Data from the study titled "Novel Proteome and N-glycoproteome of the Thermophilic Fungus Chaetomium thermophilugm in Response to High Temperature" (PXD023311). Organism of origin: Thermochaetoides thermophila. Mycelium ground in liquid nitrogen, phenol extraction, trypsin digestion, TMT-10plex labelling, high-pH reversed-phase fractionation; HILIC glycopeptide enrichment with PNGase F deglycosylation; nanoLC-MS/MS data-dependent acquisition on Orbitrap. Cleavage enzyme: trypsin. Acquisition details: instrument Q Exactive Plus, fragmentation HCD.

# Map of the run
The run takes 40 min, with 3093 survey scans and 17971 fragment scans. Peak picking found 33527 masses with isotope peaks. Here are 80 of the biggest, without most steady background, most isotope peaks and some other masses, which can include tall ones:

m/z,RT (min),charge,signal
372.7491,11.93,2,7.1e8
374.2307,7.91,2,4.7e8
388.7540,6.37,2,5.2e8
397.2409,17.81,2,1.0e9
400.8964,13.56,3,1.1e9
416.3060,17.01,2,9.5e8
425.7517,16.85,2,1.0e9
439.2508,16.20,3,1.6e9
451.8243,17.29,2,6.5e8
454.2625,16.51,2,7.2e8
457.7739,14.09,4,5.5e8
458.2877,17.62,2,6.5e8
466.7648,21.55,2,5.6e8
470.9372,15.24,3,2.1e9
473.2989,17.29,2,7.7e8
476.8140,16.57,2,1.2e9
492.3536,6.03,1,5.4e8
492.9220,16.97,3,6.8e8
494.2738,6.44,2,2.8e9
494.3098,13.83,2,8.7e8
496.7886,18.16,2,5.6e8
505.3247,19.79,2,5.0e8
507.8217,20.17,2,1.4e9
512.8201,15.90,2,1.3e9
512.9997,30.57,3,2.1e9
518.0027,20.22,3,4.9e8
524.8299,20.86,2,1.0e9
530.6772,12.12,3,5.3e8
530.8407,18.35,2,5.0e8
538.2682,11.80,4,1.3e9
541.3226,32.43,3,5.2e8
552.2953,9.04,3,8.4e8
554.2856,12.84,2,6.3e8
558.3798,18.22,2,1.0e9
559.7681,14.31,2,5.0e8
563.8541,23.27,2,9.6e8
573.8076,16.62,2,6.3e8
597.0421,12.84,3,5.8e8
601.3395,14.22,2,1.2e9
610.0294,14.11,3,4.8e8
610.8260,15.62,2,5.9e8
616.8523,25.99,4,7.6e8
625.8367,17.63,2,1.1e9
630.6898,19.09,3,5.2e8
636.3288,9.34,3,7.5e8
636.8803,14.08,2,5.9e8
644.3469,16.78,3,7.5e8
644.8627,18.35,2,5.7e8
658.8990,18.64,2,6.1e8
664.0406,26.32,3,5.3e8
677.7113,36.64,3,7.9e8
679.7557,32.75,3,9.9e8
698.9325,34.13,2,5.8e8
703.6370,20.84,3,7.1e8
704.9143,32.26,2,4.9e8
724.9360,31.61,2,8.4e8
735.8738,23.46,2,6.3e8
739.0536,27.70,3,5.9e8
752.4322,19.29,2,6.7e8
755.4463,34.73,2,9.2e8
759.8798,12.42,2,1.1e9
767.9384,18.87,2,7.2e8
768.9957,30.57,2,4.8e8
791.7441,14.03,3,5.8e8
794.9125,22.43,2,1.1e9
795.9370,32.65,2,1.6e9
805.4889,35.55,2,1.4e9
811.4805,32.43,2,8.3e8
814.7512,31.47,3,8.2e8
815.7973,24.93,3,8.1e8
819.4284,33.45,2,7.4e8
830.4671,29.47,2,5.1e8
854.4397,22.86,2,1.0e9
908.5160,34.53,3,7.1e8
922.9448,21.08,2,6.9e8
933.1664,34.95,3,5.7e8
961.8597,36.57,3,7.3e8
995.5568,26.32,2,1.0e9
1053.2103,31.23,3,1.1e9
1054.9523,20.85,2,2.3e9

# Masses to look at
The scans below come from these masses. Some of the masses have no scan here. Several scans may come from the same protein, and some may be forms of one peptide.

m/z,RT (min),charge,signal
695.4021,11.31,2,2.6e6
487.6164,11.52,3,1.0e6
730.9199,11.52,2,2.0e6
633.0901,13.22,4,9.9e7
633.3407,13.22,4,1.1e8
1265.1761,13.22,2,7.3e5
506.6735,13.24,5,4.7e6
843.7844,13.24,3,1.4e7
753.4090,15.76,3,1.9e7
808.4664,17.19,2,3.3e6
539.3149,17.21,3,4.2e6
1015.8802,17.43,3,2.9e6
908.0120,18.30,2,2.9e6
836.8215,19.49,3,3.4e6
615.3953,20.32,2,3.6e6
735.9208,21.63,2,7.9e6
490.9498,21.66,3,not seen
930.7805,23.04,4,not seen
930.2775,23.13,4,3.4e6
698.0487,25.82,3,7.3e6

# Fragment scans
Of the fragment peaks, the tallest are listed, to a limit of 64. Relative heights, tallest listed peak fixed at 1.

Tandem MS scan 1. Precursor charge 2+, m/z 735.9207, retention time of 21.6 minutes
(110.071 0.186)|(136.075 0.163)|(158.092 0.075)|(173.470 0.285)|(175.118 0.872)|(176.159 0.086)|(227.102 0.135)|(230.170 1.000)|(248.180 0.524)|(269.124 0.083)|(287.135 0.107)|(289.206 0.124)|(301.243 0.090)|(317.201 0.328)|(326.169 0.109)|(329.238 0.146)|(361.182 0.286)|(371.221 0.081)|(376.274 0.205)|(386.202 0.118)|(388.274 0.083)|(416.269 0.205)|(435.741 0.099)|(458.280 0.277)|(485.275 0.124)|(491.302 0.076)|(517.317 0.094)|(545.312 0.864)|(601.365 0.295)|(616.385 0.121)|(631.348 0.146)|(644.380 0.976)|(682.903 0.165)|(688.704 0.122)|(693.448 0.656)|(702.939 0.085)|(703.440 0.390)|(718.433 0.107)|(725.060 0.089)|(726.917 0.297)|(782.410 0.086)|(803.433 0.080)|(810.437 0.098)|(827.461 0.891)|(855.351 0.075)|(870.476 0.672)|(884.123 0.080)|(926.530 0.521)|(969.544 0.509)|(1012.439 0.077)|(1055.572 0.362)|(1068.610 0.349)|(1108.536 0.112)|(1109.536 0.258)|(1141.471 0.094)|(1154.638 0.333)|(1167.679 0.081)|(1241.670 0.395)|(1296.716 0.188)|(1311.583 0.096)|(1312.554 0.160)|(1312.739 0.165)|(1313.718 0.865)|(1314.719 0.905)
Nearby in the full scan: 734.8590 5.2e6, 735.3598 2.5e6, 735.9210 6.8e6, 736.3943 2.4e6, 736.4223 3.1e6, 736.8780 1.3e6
Top hit: [TMT6plex]-SVEVPEVVVER
Estimated confidence: 99%
From: Uncharacterized protein (CTHT_0052820, G0SDS5, Chaetomium thermophilum)
What each peak is:
y1: 175.118
y5: 601.365
y7: 827.461
y8: 926.530
y9: 1055.572
y10: 1154.638
b1: 317.201
b2: 416.269
b3: 545.312
b4: 644.380
b6: 870.476
b7: 969.544
b8: 1068.610
b9: 1167.679
b10: 1296.716
y1-17: 158.092
y2-17: 287.135
y3-17: 386.202
y4-17: 485.275
y7-17: 810.437
a1: 289.206
a2: 388.274
a3: 517.317
a4: 616.385
p-18^2+: 726.917
int(PE): 227.102
int(EVP): 326.169
intact tag: 230.170

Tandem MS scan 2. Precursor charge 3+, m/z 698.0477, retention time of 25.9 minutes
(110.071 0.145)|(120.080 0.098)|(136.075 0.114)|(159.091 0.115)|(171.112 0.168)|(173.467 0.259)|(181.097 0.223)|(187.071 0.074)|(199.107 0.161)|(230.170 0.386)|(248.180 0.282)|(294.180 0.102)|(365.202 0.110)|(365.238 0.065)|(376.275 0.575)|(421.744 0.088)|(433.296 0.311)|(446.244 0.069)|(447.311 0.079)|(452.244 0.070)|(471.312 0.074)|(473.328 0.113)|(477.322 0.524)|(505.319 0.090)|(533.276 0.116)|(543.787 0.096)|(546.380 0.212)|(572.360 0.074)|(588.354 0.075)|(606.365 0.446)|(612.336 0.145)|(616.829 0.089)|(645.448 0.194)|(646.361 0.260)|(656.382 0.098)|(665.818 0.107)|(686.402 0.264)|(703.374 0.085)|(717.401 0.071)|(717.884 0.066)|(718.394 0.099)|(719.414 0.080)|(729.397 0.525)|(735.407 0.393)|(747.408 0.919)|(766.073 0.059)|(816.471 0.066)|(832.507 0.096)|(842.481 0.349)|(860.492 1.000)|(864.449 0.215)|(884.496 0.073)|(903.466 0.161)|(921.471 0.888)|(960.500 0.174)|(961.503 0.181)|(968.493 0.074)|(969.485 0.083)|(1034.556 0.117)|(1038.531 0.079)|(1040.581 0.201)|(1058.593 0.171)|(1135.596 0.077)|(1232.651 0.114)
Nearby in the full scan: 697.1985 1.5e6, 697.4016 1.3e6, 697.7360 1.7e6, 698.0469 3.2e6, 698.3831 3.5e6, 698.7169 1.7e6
Top hit: [TMT6plex]-DTSLTLPTIGEEETK[TMT6plex]
Estimated confidence: 99%
From: Uncharacterized protein (CTHT_0052820, G0SDS5, Chaetomium thermophilum)
What each peak is:
y1: 376.275
y2: 477.322
y3: 606.365
y4: 735.407
y5: 864.449
y6: 921.471
y7: 1034.556
y8: 1135.596
y9: 1232.651
y9^2+: 616.829
b2: 446.244
b3: 533.276
b4: 646.361
b5: 747.408
b6: 860.492
b8: 1058.593
y3-18: 588.354
y4-18: 717.401
y6-18: 903.466
b5-18: 729.397
b6-18: 842.481
b8-18: 1040.581
a5: 719.414
int(IG): 171.112
int(PT-18): 181.097
int(GE): 187.071
int(PT): 199.107
intact tag: 230.170
Probably mixed in: [TMT6plex]-M[Oxidation]IVENAGLEGSVVIGK[TMT6plex]/3 at m/z 697.40, with y2 433.296, y3 546.380, y4 645.448, b4 718.394, b7 960.500

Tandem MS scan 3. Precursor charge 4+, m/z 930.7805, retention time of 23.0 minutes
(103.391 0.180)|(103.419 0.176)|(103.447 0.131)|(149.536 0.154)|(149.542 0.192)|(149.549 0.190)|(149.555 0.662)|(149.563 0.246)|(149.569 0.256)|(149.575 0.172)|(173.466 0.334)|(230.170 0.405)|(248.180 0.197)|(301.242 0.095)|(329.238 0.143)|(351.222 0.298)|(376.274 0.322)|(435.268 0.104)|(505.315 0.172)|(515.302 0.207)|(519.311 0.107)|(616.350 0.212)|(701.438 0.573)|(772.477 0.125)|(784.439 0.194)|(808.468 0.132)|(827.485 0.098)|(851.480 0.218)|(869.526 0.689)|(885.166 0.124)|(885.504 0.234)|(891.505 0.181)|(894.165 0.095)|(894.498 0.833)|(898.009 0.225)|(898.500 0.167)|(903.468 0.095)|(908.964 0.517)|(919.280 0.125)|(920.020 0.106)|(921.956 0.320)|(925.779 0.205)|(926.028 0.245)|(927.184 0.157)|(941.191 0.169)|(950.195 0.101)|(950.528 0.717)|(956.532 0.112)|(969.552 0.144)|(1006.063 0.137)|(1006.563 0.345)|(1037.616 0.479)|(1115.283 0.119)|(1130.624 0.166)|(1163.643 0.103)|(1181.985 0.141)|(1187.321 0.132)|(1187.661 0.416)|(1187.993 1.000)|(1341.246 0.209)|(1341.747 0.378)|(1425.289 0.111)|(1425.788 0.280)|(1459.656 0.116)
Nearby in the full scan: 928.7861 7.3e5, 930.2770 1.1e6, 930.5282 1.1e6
Top hit: [TMT6plex]-VGETPAPVEELK[TMT6plex]VEK[TMT6plex]EEEPAPAPVEK[TMT6plex] with an M+2 precursor
Estimated confidence: 99%
From: Uncharacterized protein (CTHT_0052820, G0SDS5, Chaetomium thermophilum)
What each peak is:
y1: 376.274
y2: 505.315
y4: 701.438
y4^2+: 351.222
y5: 772.477
y6: 869.526
y6^2+: 435.268
y8: 1037.616
y8^2+: 519.311
y12^2+: 891.505
y16^3+: 827.485
y25^3+: 1130.624
b1: 329.238
b3: 515.302
b4: 616.350
b6: 784.439
b16^3+: 808.468
b17^3+: 851.480
b18^2+: 1341.246
b18^3+: 894.498
b20^2+: 1425.289
b20^3+: 950.528
b22^3+: 1006.563
a1: 301.242
p-18^4+: 925.779
p-17^4+: 926.028
intact tag: 230.170
b18^2+ M+1: 1341.747
b20^2+ M+1: 1425.788

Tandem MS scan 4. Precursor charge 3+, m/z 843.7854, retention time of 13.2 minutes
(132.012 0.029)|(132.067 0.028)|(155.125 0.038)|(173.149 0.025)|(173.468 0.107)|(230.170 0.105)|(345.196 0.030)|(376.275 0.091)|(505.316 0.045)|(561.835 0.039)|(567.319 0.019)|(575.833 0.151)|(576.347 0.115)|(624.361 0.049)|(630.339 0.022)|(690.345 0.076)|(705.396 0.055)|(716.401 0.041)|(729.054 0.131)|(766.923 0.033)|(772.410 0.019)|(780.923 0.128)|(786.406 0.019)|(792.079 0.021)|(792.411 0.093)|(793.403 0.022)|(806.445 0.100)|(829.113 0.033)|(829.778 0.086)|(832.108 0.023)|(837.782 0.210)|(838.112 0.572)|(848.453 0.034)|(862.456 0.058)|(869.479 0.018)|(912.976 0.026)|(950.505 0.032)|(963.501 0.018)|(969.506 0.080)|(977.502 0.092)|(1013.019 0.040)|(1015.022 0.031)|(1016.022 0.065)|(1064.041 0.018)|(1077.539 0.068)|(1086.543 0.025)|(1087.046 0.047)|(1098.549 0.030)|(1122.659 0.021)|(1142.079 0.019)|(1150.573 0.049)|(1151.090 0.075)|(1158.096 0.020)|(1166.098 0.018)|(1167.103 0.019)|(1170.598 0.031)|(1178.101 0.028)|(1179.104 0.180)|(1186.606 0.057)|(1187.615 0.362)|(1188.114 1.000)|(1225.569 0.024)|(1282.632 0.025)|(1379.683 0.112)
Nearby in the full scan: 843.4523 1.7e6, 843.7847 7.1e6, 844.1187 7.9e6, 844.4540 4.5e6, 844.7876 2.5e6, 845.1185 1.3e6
Top hit: [TMT6plex]-DREYK[TMT6plex]PPSEYTEAEK[TMT6plex]
Estimated confidence: 99%
From: Putative nicotinamide mononucleotide transmembrane transporter protein (CTHT_0050380, G0SD11, Chaetomium thermophilum)
What each peak is:
y1: 376.275
y2: 505.316
y4: 705.396
y5: 806.445
y6: 969.506
y7: 1098.549
y9: 1282.632
y10: 1379.683
y10^2+: 690.345
y12^2+: 950.505
y13^2+: 1015.022
y14^3+: 729.054
b1: 345.196
b3: 630.339
b4: 793.403
b5^2+: 575.833
b6^2+: 624.361
b8^2+: 716.401
b9^2+: 780.923
b10^2+: 862.456
b11^2+: 912.976
b12^2+: 977.502
b13^2+: 1013.019
b14^2+: 1077.539
b5-17^2+: 567.319
b9-17^2+: 772.410
p-18^3+: 837.782
p-17^3+: 838.112
intact tag: 230.170

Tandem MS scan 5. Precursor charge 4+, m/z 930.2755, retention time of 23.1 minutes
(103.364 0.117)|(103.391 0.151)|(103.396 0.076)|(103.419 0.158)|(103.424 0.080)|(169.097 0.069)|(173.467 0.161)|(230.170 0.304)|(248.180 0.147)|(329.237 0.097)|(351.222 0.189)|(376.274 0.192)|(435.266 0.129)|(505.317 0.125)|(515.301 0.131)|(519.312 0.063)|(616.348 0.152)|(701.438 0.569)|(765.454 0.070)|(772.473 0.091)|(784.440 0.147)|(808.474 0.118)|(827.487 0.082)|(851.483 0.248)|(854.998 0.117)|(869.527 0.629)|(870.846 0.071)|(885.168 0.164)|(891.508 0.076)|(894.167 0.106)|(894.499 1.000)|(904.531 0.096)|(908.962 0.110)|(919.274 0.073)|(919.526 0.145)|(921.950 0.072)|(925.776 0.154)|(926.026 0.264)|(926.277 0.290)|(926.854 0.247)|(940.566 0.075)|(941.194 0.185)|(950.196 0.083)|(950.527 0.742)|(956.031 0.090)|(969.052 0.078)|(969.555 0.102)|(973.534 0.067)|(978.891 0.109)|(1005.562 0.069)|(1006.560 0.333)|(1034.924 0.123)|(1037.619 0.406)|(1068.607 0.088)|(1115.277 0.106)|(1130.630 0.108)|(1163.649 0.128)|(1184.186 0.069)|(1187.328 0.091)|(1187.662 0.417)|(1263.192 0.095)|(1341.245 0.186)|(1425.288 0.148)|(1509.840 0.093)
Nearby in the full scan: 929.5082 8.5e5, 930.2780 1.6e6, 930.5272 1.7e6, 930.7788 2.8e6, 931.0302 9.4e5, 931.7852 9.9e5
Top hit: [TMT6plex]-VGETPAPVEELK[TMT6plex]VEK[TMT6plex]EEEPAPAPVEK[TMT6plex]
Estimated confidence: 99%
From: Uncharacterized protein (CTHT_0052820, G0SDS5, Chaetomium thermophilum)
What each peak is:
y1: 376.274
y2: 505.317
y4: 701.438
y4^2+: 351.222
y5: 772.473
y6: 869.527
y6^2+: 435.266
y7: 940.566
y8: 1037.619
y8^2+: 519.312
y12^2+: 891.508
y13^2+: 956.031
y14^2+: 1005.562
y15^2+: 1184.186
y16^3+: 827.487
y20^3+: 978.891
y22^3+: 1034.924
y23^3+: 1068.607
y25^3+: 1130.630
b1: 329.237
b3: 515.301
b4: 616.348
b6: 784.440
b12^2+: 854.998
b13^2+: 904.531
b14^2+: 969.052
b15^3+: 765.454
b16^3+: 808.474
b17^3+: 851.483
b18^2+: 1341.245
b18^3+: 894.499
b19^3+: 926.854
b20^2+: 1425.288
b20^3+: 950.527
b22^3+: 1006.560
p-18^4+: 925.776
p-17^4+: 926.026
int(PA): 169.097
intact tag: 230.170
p-17^4+ M+1: 926.277
b14^2+ M+1: 969.555

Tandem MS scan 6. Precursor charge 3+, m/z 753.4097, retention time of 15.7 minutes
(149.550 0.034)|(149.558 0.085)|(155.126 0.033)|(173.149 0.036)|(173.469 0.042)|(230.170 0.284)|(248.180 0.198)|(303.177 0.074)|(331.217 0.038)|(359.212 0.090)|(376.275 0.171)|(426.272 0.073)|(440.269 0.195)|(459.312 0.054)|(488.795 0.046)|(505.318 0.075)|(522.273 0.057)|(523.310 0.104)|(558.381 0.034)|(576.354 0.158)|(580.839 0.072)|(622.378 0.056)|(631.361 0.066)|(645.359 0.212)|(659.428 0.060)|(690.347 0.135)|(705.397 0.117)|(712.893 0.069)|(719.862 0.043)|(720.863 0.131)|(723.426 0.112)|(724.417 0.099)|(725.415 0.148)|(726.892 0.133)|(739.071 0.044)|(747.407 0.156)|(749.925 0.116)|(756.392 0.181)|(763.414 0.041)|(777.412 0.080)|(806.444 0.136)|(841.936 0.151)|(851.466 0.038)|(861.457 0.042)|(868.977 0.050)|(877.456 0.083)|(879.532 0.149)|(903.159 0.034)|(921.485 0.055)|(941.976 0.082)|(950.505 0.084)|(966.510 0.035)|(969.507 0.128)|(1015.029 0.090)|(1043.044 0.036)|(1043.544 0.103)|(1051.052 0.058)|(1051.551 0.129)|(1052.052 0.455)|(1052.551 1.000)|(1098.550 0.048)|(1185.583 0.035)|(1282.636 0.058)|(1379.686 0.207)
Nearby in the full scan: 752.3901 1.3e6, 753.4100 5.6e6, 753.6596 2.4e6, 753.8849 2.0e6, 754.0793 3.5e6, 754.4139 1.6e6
Relative to scan 4, this peptide measures about 271.13 Da lighter. The peaks in common include that scan's y4, y5, y6, y7, y9, y10, y10^2+ and y12^2+. Shifted by that mass, divided by the ion's charge: scan 4's b3 to 359.212 (b1 here), b4 to 522.273 (b2 here), b5^2+ to 440.269 (b3^2+ here), b6^2+ to 488.795 (b4^2+ here), b8^2+ to 580.839 (b6^2+ here).
Top hit: [TMT6plex]-EYK[TMT6plex]PPSEYTEAEK[TMT6plex]
Estimated confidence: 99%
From: Putative nicotinamide mononucleotide transmembrane transporter protein (CTHT_0050380, G0SD11, Chaetomium thermophilum)
What each peak is:
y1: 376.275
y2: 505.318
y3: 576.354
y4: 705.397
y5: 806.444
y6: 969.507
y7: 1098.550
y8: 1185.583
y9: 1282.636
y10: 1379.686
y10^2+: 690.347
y11^2+: 868.977
y12^2+: 950.505
b1: 359.212
b2: 522.273
b3: 879.532
b3^2+: 440.269
b4^2+: 488.795
b6^2+: 580.839
b7^2+: 645.359
b8^2+: 726.892
b9^2+: 777.412
b10^2+: 841.936
b11^2+: 877.456
b12^2+: 941.976
a1: 331.217
p-18^3+: 747.407
intact tag: 230.170

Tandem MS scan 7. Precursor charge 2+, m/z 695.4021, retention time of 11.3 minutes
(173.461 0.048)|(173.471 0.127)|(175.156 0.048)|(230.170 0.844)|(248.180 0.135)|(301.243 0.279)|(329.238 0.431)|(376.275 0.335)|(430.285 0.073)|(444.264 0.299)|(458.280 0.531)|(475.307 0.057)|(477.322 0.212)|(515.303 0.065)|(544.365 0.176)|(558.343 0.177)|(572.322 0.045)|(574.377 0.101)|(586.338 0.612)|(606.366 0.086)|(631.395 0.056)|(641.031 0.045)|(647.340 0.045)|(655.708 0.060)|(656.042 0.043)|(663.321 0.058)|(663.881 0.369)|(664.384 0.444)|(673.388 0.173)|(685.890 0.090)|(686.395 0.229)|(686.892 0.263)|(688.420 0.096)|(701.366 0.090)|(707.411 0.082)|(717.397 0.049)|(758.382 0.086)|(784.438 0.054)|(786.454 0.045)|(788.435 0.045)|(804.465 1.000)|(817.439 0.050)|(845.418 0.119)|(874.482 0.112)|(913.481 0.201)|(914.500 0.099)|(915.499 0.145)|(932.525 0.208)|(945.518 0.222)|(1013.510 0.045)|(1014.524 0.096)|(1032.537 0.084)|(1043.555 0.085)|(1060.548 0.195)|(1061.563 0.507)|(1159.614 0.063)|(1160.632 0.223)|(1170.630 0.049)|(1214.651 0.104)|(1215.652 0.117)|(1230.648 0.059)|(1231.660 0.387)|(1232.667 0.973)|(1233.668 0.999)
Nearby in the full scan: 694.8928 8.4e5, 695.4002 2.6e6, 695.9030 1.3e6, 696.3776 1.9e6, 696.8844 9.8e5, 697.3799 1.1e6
Top hit: [TMT6plex]-VEQPTETK[TMT6plex]
Estimated confidence: 99%
From: Uncharacterized protein (CTHT_0052820, G0SDS5, Chaetomium thermophilum)
What each peak is:
y1: 376.275
y2: 477.322
y3: 606.366
y4: 707.411
y5: 804.465
y6: 932.525
y7: 1061.563
b1: 329.238
b2: 458.280
b3: 586.338
b5: 784.438
b6: 913.481
b7: 1014.524
y5-18: 786.454
y6-17: 915.499
y7-18: 1043.555
a1: 301.243
a2: 430.285
a3: 558.343
p-18^2+: 686.395
p-17^2+: 686.892
intact tag: 230.170
Probably mixed in: [TMT6plex]-VDAGEGSPAK[TMT6plex]/2 at m/z 694.89, with b2 444.264, b3 515.303, y3 544.365, b4 572.322, y4 631.395, y5 688.420, b5 701.366, b6 758.382, b7 845.418, y7 874.482, y8 945.518, b9 1013.510, y9 1060.548

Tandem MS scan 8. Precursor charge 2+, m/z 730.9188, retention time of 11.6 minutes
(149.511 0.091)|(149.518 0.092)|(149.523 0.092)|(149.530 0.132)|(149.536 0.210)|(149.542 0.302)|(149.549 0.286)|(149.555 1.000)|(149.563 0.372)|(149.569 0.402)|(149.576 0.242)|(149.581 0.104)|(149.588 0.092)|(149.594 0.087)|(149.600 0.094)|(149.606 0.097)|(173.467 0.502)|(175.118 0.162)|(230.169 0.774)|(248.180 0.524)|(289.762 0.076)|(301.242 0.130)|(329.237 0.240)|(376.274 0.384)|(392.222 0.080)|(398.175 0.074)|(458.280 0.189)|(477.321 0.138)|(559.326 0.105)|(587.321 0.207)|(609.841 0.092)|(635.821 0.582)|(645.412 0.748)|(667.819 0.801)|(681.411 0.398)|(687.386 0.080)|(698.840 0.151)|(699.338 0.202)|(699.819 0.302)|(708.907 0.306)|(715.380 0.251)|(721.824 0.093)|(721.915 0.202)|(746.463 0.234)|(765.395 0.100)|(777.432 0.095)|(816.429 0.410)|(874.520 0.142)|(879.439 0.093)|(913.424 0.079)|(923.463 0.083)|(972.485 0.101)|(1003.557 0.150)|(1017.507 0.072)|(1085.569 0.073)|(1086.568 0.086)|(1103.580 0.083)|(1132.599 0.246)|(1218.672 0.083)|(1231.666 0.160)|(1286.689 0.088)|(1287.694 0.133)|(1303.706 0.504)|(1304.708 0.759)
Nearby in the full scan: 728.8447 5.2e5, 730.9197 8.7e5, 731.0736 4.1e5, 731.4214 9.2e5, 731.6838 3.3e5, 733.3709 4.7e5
Top hit: [TMT6plex]-VEEQTPATK[TMT6plex]
Estimated confidence: 99%
From: Uncharacterized protein (CTHT_0052820, G0SDS5, Chaetomium thermophilum)
What each peak is:
y1: 376.274
y2: 477.321
y4: 645.412
y5: 746.463
y6: 874.520
y7: 1003.557
y8: 1132.599
b1: 329.237
b2: 458.280
b3: 587.321
b4: 715.380
b5: 816.429
b8: 1085.569
a1: 301.242
a3: 559.326
a4: 687.386
p-18^2+: 721.915
intact tag: 230.169
b8 M+1: 1086.568

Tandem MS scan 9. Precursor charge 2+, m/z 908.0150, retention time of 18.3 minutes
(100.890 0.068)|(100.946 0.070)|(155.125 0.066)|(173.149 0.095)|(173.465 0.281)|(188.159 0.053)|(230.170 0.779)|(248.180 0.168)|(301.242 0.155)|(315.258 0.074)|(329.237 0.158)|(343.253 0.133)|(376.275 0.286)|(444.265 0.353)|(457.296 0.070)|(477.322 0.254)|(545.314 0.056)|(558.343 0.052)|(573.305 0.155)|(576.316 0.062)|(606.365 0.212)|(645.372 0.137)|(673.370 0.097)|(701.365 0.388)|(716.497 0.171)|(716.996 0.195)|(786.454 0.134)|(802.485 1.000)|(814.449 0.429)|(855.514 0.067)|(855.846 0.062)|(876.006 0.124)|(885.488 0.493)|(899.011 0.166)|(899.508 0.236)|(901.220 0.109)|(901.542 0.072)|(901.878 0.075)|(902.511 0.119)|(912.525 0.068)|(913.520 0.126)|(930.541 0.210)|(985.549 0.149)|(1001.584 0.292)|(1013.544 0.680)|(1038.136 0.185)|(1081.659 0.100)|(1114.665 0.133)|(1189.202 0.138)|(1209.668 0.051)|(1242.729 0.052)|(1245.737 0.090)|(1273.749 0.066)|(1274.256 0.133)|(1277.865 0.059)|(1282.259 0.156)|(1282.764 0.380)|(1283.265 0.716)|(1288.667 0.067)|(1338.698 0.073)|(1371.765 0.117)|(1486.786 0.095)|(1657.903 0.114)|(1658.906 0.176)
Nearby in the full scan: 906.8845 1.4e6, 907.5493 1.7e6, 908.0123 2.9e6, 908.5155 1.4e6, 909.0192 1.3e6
Top hit: [TMT6plex]-VDEQLAQPVETK[TMT6plex]
Estimated confidence: 99%
From: Uncharacterized protein (CTHT_0052820, G0SDS5, Chaetomium thermophilum)
What each peak is:
y1: 376.275
y2: 477.322
y3: 606.365
y5: 802.485
y6: 930.541
y7: 1001.584
y8: 1114.665
y9: 1242.729
y10: 1371.765
y11: 1486.786
b1: 329.237
b2: 444.265
b3: 573.305
b4: 701.365
b5: 814.449
b6: 885.488
b7: 1013.544
b9: 1209.668
b10: 1338.698
y6-18: 912.525
y6-17: 913.520
a1: 301.242
a3: 545.314
a4: 673.370
a5: 786.454
a7: 985.549
p-18^2+: 899.011
p-17^2+: 899.508
intact tag: 230.170

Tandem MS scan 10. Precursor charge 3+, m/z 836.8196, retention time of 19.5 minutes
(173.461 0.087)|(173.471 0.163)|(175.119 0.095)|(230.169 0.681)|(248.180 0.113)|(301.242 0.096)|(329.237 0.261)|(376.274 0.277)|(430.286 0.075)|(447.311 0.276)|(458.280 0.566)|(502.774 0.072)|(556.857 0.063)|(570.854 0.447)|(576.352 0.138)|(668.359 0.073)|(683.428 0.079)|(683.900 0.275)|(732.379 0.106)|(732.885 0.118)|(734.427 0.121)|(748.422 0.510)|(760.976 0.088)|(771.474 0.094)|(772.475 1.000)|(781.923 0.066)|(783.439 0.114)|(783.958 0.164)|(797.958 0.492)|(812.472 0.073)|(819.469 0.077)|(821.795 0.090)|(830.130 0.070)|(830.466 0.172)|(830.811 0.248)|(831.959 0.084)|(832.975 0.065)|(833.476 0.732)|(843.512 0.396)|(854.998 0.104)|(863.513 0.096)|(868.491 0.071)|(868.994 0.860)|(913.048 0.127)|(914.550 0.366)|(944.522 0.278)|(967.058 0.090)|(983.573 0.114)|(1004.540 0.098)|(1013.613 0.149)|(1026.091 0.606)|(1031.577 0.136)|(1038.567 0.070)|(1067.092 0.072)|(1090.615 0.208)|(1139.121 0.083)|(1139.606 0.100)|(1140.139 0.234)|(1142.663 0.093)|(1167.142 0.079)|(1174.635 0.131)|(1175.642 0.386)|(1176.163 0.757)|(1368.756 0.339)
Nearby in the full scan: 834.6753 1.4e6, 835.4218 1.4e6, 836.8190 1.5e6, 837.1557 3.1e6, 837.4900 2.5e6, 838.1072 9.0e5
Top hit: [TMT6plex]-VEPEVK[TMT6plex]PEEVAAPVEAK[TMT6plex]
Estimated confidence: 99%
From: Uncharacterized protein (CTHT_0052820, G0SDS5, Chaetomium thermophilum)
What each peak is:
y1: 376.274
y2: 447.311
y3: 576.352
y5: 772.475
y6: 843.512
y7: 914.550
y8: 1013.613
y9: 1142.663
y11: 1368.756
y12^2+: 863.513
y13^2+: 913.048
y15^2+: 1026.091
y16^2+: 1090.615
b1: 329.237
b2: 458.280
b5: 783.439
b6^2+: 570.854
b8^2+: 683.900
b9^2+: 748.422
b10^2+: 797.958
b11^2+: 833.476
b12^2+: 868.994
b14^2+: 967.058
b15^2+: 1031.577
b16^2+: 1067.092
y12-17^2+: 854.998
a1: 301.242
a2: 430.286
p-18^3+: 830.811
int(PEVK[TMT6plex]): 683.428
intact tag: 230.169

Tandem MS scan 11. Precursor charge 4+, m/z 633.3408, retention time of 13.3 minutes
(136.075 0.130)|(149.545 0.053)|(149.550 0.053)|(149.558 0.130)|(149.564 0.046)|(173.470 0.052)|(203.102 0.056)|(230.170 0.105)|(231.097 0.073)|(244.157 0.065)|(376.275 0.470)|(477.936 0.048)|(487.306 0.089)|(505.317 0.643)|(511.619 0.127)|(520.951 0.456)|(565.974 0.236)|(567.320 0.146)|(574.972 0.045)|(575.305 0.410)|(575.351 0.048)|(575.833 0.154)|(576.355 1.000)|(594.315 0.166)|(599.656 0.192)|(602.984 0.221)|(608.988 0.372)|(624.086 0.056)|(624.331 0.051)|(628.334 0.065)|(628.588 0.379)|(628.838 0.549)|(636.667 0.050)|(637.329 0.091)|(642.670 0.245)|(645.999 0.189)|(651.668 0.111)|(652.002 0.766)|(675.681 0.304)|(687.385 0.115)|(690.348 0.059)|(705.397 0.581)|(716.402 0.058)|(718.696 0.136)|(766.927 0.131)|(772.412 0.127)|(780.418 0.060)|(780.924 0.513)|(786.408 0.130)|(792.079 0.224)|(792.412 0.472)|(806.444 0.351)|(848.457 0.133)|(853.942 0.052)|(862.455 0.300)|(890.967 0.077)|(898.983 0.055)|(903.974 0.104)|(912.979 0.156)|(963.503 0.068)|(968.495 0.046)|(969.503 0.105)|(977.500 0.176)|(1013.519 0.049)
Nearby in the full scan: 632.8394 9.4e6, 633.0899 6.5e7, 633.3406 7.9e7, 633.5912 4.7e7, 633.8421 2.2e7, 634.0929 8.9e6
Top hit: [TMT6plex]-DREYK[TMT6plex]PPSEYTEAEK[TMT6plex] with an M+1 precursor
Estimated confidence: 99%
From: Putative nicotinamide mononucleotide transmembrane transporter protein (CTHT_0050380, G0SD11, Chaetomium thermophilum)
What each peak is:
y1: 376.275
y2: 505.317
y3: 576.355
y4: 705.397
y5: 806.444
y6: 969.503
y10^2+: 690.348
b5^2+: 575.833
b8^2+: 716.402
b8^3+: 477.936
b9^2+: 780.924
b9^3+: 520.951
b10^2+: 862.455
b10^3+: 575.305
b11^2+: 912.979
b11^3+: 608.988
b12^2+: 977.500
b12^3+: 652.002
b13^3+: 675.681
b14^3+: 718.696
y2-18: 487.306
y2-18^2+: 244.157
y4-18: 687.385
b5-17^2+: 567.320
b9-17^2+: 772.412
b10-17^2+: 853.942
b11-18^2+: 903.974
b12-18^2+: 968.495
p-18^4+: 628.588
p-17^4+: 628.838
int(TE-28): 203.102
int(TE): 231.097
imm Y: 136.075
intact tag: 230.170

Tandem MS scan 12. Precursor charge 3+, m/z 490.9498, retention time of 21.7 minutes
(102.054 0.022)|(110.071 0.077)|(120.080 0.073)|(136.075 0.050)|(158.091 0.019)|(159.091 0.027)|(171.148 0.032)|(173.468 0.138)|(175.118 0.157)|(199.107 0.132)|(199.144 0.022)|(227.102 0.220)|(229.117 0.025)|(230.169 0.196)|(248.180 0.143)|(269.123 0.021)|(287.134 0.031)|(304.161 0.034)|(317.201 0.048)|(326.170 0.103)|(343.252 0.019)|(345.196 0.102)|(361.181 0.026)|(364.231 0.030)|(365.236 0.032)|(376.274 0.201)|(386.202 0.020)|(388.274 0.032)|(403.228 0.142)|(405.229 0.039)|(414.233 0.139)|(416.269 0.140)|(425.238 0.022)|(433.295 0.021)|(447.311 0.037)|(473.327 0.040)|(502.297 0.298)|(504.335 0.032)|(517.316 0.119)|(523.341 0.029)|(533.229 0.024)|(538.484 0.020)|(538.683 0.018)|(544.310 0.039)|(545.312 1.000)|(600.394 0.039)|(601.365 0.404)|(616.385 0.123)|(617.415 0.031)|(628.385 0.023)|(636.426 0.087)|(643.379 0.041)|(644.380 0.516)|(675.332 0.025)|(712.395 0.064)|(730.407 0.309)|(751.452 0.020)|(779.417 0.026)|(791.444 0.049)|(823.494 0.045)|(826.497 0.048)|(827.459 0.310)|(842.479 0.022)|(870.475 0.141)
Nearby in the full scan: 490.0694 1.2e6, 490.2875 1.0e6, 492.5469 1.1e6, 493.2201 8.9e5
Same neutral mass as scan 1, in a different charge state and at about the same time. The peaks in common include that scan's b1, b2, b3, b4, b6, y1, y5 and y7.
Top hit: [TMT6plex]-SVEVPEVVVER
Estimated confidence: 99%
From: Uncharacterized protein (CTHT_0052820, G0SDS5, Chaetomium thermophilum)
What each peak is:
y1: 175.118
y2: 304.161
y3: 403.228
y4: 502.297
y5: 601.365
y6: 730.407
y7: 827.459
y7^2+: 414.233
b1: 317.201
b2: 416.269
b3: 545.312
b4: 644.380
b6: 870.475
y1-17: 158.091
y2-17: 287.134
y3-17: 386.202
y6-18: 712.395
y7-18^2+: 405.229
a2: 388.274
a3: 517.316
a4: 616.385
a6: 842.479
int(VV-28): 171.148
int(PE-28): 199.107
int(VV): 199.144
int(PE): 227.102
int(VE): 229.117
int(EVP): 326.170
int(VEVP): 425.238
imm E: 102.054
intact tag: 230.169

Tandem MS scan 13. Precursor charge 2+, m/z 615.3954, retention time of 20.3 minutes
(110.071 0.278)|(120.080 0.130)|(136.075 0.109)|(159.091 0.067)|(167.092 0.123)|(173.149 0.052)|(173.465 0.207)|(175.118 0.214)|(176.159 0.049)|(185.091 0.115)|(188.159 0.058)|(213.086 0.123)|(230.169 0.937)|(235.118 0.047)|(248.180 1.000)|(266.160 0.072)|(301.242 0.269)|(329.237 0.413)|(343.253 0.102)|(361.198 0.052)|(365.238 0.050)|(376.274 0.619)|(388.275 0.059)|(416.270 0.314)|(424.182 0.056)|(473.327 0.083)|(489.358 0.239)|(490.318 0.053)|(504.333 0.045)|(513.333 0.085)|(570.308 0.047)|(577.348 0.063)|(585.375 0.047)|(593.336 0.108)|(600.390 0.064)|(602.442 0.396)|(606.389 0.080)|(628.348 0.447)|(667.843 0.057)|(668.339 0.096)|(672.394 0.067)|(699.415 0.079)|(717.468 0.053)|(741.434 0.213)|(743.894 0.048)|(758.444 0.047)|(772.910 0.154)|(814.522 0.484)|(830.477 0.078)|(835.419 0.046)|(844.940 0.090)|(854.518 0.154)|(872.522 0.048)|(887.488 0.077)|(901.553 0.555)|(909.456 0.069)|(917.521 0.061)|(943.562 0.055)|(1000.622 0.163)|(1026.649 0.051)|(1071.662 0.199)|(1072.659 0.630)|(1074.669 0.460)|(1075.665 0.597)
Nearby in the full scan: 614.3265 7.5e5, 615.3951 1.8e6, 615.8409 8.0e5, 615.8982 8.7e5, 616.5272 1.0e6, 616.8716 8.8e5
Top hit: [TMT6plex]-VSPDIIK[TMT6plex]
Estimated confidence: 99%
From: tRNA-specific adenosine deaminase-like protein (CTHT_0011330, G0S0V1, Chaetomium thermophilum)
What each peak is:
y1: 376.274
y2: 489.358
y3: 602.442
y4: 717.468
y5: 814.522
y6: 901.553
b1: 329.237
b2: 416.270
b4: 628.348
b5: 741.434
b6: 854.518
a1: 301.242
a2: 388.275
p-18^2+: 606.389
intact tag: 230.169

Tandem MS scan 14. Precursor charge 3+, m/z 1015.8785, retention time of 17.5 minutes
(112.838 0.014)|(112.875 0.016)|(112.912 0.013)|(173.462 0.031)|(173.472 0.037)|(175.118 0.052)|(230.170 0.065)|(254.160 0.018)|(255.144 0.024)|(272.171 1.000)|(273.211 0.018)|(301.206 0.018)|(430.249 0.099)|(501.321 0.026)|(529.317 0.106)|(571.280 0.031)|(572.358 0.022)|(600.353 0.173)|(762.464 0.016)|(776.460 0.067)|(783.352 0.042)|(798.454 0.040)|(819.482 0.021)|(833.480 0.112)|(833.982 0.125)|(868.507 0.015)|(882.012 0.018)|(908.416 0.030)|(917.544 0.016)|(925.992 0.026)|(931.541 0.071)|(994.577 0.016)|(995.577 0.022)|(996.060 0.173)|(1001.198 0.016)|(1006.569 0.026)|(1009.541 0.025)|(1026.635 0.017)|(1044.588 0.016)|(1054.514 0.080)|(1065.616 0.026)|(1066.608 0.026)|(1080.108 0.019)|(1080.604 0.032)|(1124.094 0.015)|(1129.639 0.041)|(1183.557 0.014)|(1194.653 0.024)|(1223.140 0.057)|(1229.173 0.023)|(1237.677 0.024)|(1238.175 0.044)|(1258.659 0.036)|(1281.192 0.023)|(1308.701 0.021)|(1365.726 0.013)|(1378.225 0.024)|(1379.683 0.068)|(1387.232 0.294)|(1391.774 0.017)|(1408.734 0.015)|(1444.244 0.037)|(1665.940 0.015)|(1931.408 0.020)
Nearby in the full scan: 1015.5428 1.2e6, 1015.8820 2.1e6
Top hit: [TMT6plex]-AEVAPTPVAEK[TMT6plex]NPVEPAVSESPDPR with an M+1 precursor
Estimated confidence: 99%
From: Uncharacterized protein (CTHT_0052820, G0SDS5, Chaetomium thermophilum)
What each peak is:
y1: 175.118
y2: 272.171
y5: 571.280
y10: 1054.514
y11: 1183.557
y13: 1379.683
y15^2+: 925.992
y19^2+: 1124.094
y21^2+: 1223.140
y22^2+: 1258.659
b1: 301.206
b2: 430.249
b3: 529.317
b4: 600.353
b6: 798.454
b8: 994.577
b9: 1065.616
b10: 1194.653
b11^2+: 776.460
b12: 1665.940
b12^2+: 833.480
b13^2+: 882.012
b14^2+: 931.541
b15^2+: 996.060
b16^2+: 1044.588
b17^2+: 1080.108
b18^2+: 1129.639
b20^2+: 1237.677
b21^2+: 1281.192
b23^2+: 1387.232
y2-18: 254.160
y2-17: 255.144
b20-17^2+: 1229.173
b23-18^2+: 1378.225
a1: 273.211
a3: 501.321
a4: 572.358
p-18^3+: 1009.541
int(PVAEK[TMT6plex]N): 868.507
intact tag: 230.170
b12^2+ M+1: 833.982
b8 M+1: 995.577
b17^2+ M+1: 1080.604
b20^2+ M+1: 1238.175

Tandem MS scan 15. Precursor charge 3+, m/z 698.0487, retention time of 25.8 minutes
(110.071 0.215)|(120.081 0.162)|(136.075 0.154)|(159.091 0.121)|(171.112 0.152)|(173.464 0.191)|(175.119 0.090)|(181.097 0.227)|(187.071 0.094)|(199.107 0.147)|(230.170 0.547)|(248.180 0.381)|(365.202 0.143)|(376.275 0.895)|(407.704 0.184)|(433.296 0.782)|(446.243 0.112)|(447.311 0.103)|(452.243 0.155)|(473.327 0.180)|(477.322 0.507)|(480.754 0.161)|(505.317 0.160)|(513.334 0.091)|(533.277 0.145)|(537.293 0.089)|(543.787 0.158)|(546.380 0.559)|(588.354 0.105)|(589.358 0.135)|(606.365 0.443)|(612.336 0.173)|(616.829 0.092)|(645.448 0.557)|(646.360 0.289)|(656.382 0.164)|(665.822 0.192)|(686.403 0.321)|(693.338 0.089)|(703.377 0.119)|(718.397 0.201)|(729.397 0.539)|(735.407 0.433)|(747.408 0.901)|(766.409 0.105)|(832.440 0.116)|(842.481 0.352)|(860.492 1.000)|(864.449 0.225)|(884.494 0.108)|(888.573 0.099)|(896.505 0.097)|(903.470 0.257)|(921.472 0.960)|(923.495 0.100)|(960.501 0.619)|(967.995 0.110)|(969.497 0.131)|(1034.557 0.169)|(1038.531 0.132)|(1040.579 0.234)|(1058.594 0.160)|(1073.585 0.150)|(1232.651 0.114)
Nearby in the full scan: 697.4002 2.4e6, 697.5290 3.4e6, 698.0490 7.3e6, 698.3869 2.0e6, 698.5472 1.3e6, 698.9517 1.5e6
Same precursor as scan 2 and at about the same time. Recurring here: scan 2's y2, y3, y4, y5, y6, y7, y9 and y9^2+.
Top hit: [TMT6plex]-DTSLTLPTIGEEETK[TMT6plex]
Estimated confidence: 99%
From: Uncharacterized protein (CTHT_0052820, G0SDS5, Chaetomium thermophilum)
What each peak is:
y1: 376.275
y2: 477.322
y3: 606.365
y4: 735.407
y5: 864.449
y6: 921.472
y7: 1034.557
y9: 1232.651
y9^2+: 616.829
b2: 446.243
b3: 533.277
b4: 646.360
b5: 747.408
b6: 860.492
b8: 1058.594
y3-18: 588.354
b5-18: 729.397
b6-18: 842.481
b8-18: 1040.579
int(IG): 171.112
int(PT-18): 181.097
int(GE): 187.071
int(PT): 199.107
intact tag: 230.170
Probably mixed in: [TMT6plex]-M[Oxidation]IVENAGLEGSVVIGK[TMT6plex]/3 at m/z 697.40, with y2 433.296, y3 546.380, b3 589.358, y4 645.448, b4 718.397, b5 832.440, y7 888.573, b7 960.501, b8 1073.585

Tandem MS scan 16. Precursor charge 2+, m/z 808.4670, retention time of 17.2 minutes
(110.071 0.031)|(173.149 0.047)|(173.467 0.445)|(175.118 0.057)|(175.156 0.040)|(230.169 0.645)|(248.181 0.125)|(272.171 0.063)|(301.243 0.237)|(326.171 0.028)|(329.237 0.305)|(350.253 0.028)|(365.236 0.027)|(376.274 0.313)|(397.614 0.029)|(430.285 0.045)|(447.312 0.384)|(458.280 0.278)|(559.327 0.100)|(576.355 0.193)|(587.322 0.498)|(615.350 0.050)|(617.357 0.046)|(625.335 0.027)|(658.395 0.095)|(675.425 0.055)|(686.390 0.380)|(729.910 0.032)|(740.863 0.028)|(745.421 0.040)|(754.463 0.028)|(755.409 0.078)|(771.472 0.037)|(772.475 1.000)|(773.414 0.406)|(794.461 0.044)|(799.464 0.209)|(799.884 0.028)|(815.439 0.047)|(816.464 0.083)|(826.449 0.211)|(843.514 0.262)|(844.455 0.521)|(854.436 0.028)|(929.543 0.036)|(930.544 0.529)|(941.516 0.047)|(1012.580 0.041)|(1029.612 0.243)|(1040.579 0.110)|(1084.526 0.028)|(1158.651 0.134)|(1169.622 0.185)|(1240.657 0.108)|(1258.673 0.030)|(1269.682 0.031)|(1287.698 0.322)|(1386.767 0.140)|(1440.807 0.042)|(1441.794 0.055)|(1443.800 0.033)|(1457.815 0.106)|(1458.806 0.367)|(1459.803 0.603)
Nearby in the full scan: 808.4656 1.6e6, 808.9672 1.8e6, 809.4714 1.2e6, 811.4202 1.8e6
Top hit: [TMT6plex]-VEEVSAPVEAK[TMT6plex]
Estimated confidence: 99%
From: Uncharacterized protein (CTHT_0052820, G0SDS5, Chaetomium thermophilum)
What each peak is:
y1: 376.274
y2: 447.312
y3: 576.355
y4: 675.425
y5: 772.475
y6: 843.514
y7: 930.544
y8: 1029.612
y9: 1158.651
y10: 1287.698
b1: 329.237
b2: 458.280
b3: 587.322
b4: 686.390
b6: 844.455
b7: 941.516
b8: 1040.579
b9: 1169.622
b10: 1240.657
y4-17: 658.395
y5-18: 754.463
y8-17: 1012.580
y10-18: 1269.682
b5-18: 755.409
b6-18: 826.449
a1: 301.243
a2: 430.285
a3: 559.327
a6: 816.464
p-18^2+: 799.464
int(PVE): 326.171
intact tag: 230.169

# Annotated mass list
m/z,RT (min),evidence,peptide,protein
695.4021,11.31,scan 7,[TMT6plex]-VEQPTETK[TMT6plex],Uncharacterized protein (G0SDS5)
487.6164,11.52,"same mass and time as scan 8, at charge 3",[TMT6plex]-VEEQTPATK[TMT6plex],Uncharacterized protein (G0SDS5)
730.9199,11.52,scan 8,[TMT6plex]-VEEQTPATK[TMT6plex],Uncharacterized protein (G0SDS5)
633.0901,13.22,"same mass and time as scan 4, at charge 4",[TMT6plex]-DREYK[TMT6plex]PPSEYTEAEK[TMT6plex],Putative nicotinamide mononucleotide transmembrane transporter protein (G0SD11)
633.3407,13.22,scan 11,[TMT6plex]-DREYK[TMT6plex]PPSEYTEAEK[TMT6plex] with an M+1 precursor,Putative nicotinamide mononucleotide transmembrane transporter protein (G0SD11)
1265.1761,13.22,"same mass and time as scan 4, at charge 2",[TMT6plex]-DREYK[TMT6plex]PPSEYTEAEK[TMT6plex],Putative nicotinamide mononucleotide transmembrane transporter protein (G0SD11)
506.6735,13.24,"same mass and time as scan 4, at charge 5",[TMT6plex]-DREYK[TMT6plex]PPSEYTEAEK[TMT6plex],Putative nicotinamide mononucleotide transmembrane transporter protein (G0SD11)
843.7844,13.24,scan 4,[TMT6plex]-DREYK[TMT6plex]PPSEYTEAEK[TMT6plex],Putative nicotinamide mononucleotide transmembrane transporter protein (G0SD11)
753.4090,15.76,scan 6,[TMT6plex]-EYK[TMT6plex]PPSEYTEAEK[TMT6plex],Putative nicotinamide mononucleotide transmembrane transporter protein (G0SD11)
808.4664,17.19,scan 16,[TMT6plex]-VEEVSAPVEAK[TMT6plex],Uncharacterized protein (G0SDS5)
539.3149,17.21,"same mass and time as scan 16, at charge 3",[TMT6plex]-VEEVSAPVEAK[TMT6plex],Uncharacterized protein (G0SDS5)
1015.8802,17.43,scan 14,[TMT6plex]-AEVAPTPVAEK[TMT6plex]NPVEPAVSESPDPR with an M+1 precursor,Uncharacterized protein (G0SDS5)
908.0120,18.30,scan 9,[TMT6plex]-VDEQLAQPVETK[TMT6plex],Uncharacterized protein (G0SDS5)
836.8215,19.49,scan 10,[TMT6plex]-VEPEVK[TMT6plex]PEEVAAPVEAK[TMT6plex],Uncharacterized protein (G0SDS5)
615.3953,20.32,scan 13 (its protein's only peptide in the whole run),[TMT6plex]-VSPDIIK[TMT6plex],tRNA-specific adenosine deaminase-like protein (G0S0V1) (rests on one peptide)
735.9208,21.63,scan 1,[TMT6plex]-SVEVPEVVVER,Uncharacterized protein (G0SDS5)
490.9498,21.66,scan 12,[TMT6plex]-SVEVPEVVVER,Uncharacterized protein (G0SDS5)
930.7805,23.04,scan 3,[TMT6plex]-VGETPAPVEELK[TMT6plex]VEK[TMT6plex]EEEPAPAPVEK[TMT6plex] with an M+2 precursor,Uncharacterized protein (G0SDS5)
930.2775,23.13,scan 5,[TMT6plex]-VGETPAPVEELK[TMT6plex]VEK[TMT6plex]EEEPAPAPVEK[TMT6plex],Uncharacterized protein (G0SDS5)
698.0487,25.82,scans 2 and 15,[TMT6plex]-DTSLTLPTIGEEETK[TMT6plex],Uncharacterized protein (G0SDS5)

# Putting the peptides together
- Scans 1, 2, 3, 5, 7, 8, 9, 10, 12, 14, 15 and 16: 9 peptides of Uncharacterized protein (CTHT_0052820, G0SDS5, Chaetomium thermophilum). These scans cover residues 2408-2433, 3517-3525, 4233-4243, 4403-4419, 4598-4609, 4700-4707, 6032-6056, 6083-6097 and 6177-6187 of its 6883 residues.
- Scans 4, 6 and 11: 2 peptides of Putative nicotinamide mononucleotide transmembrane transporter protein (CTHT_0050380, G0SD11, Chaetomium thermophilum). These scans cover residues 474-488 of its 505 residues.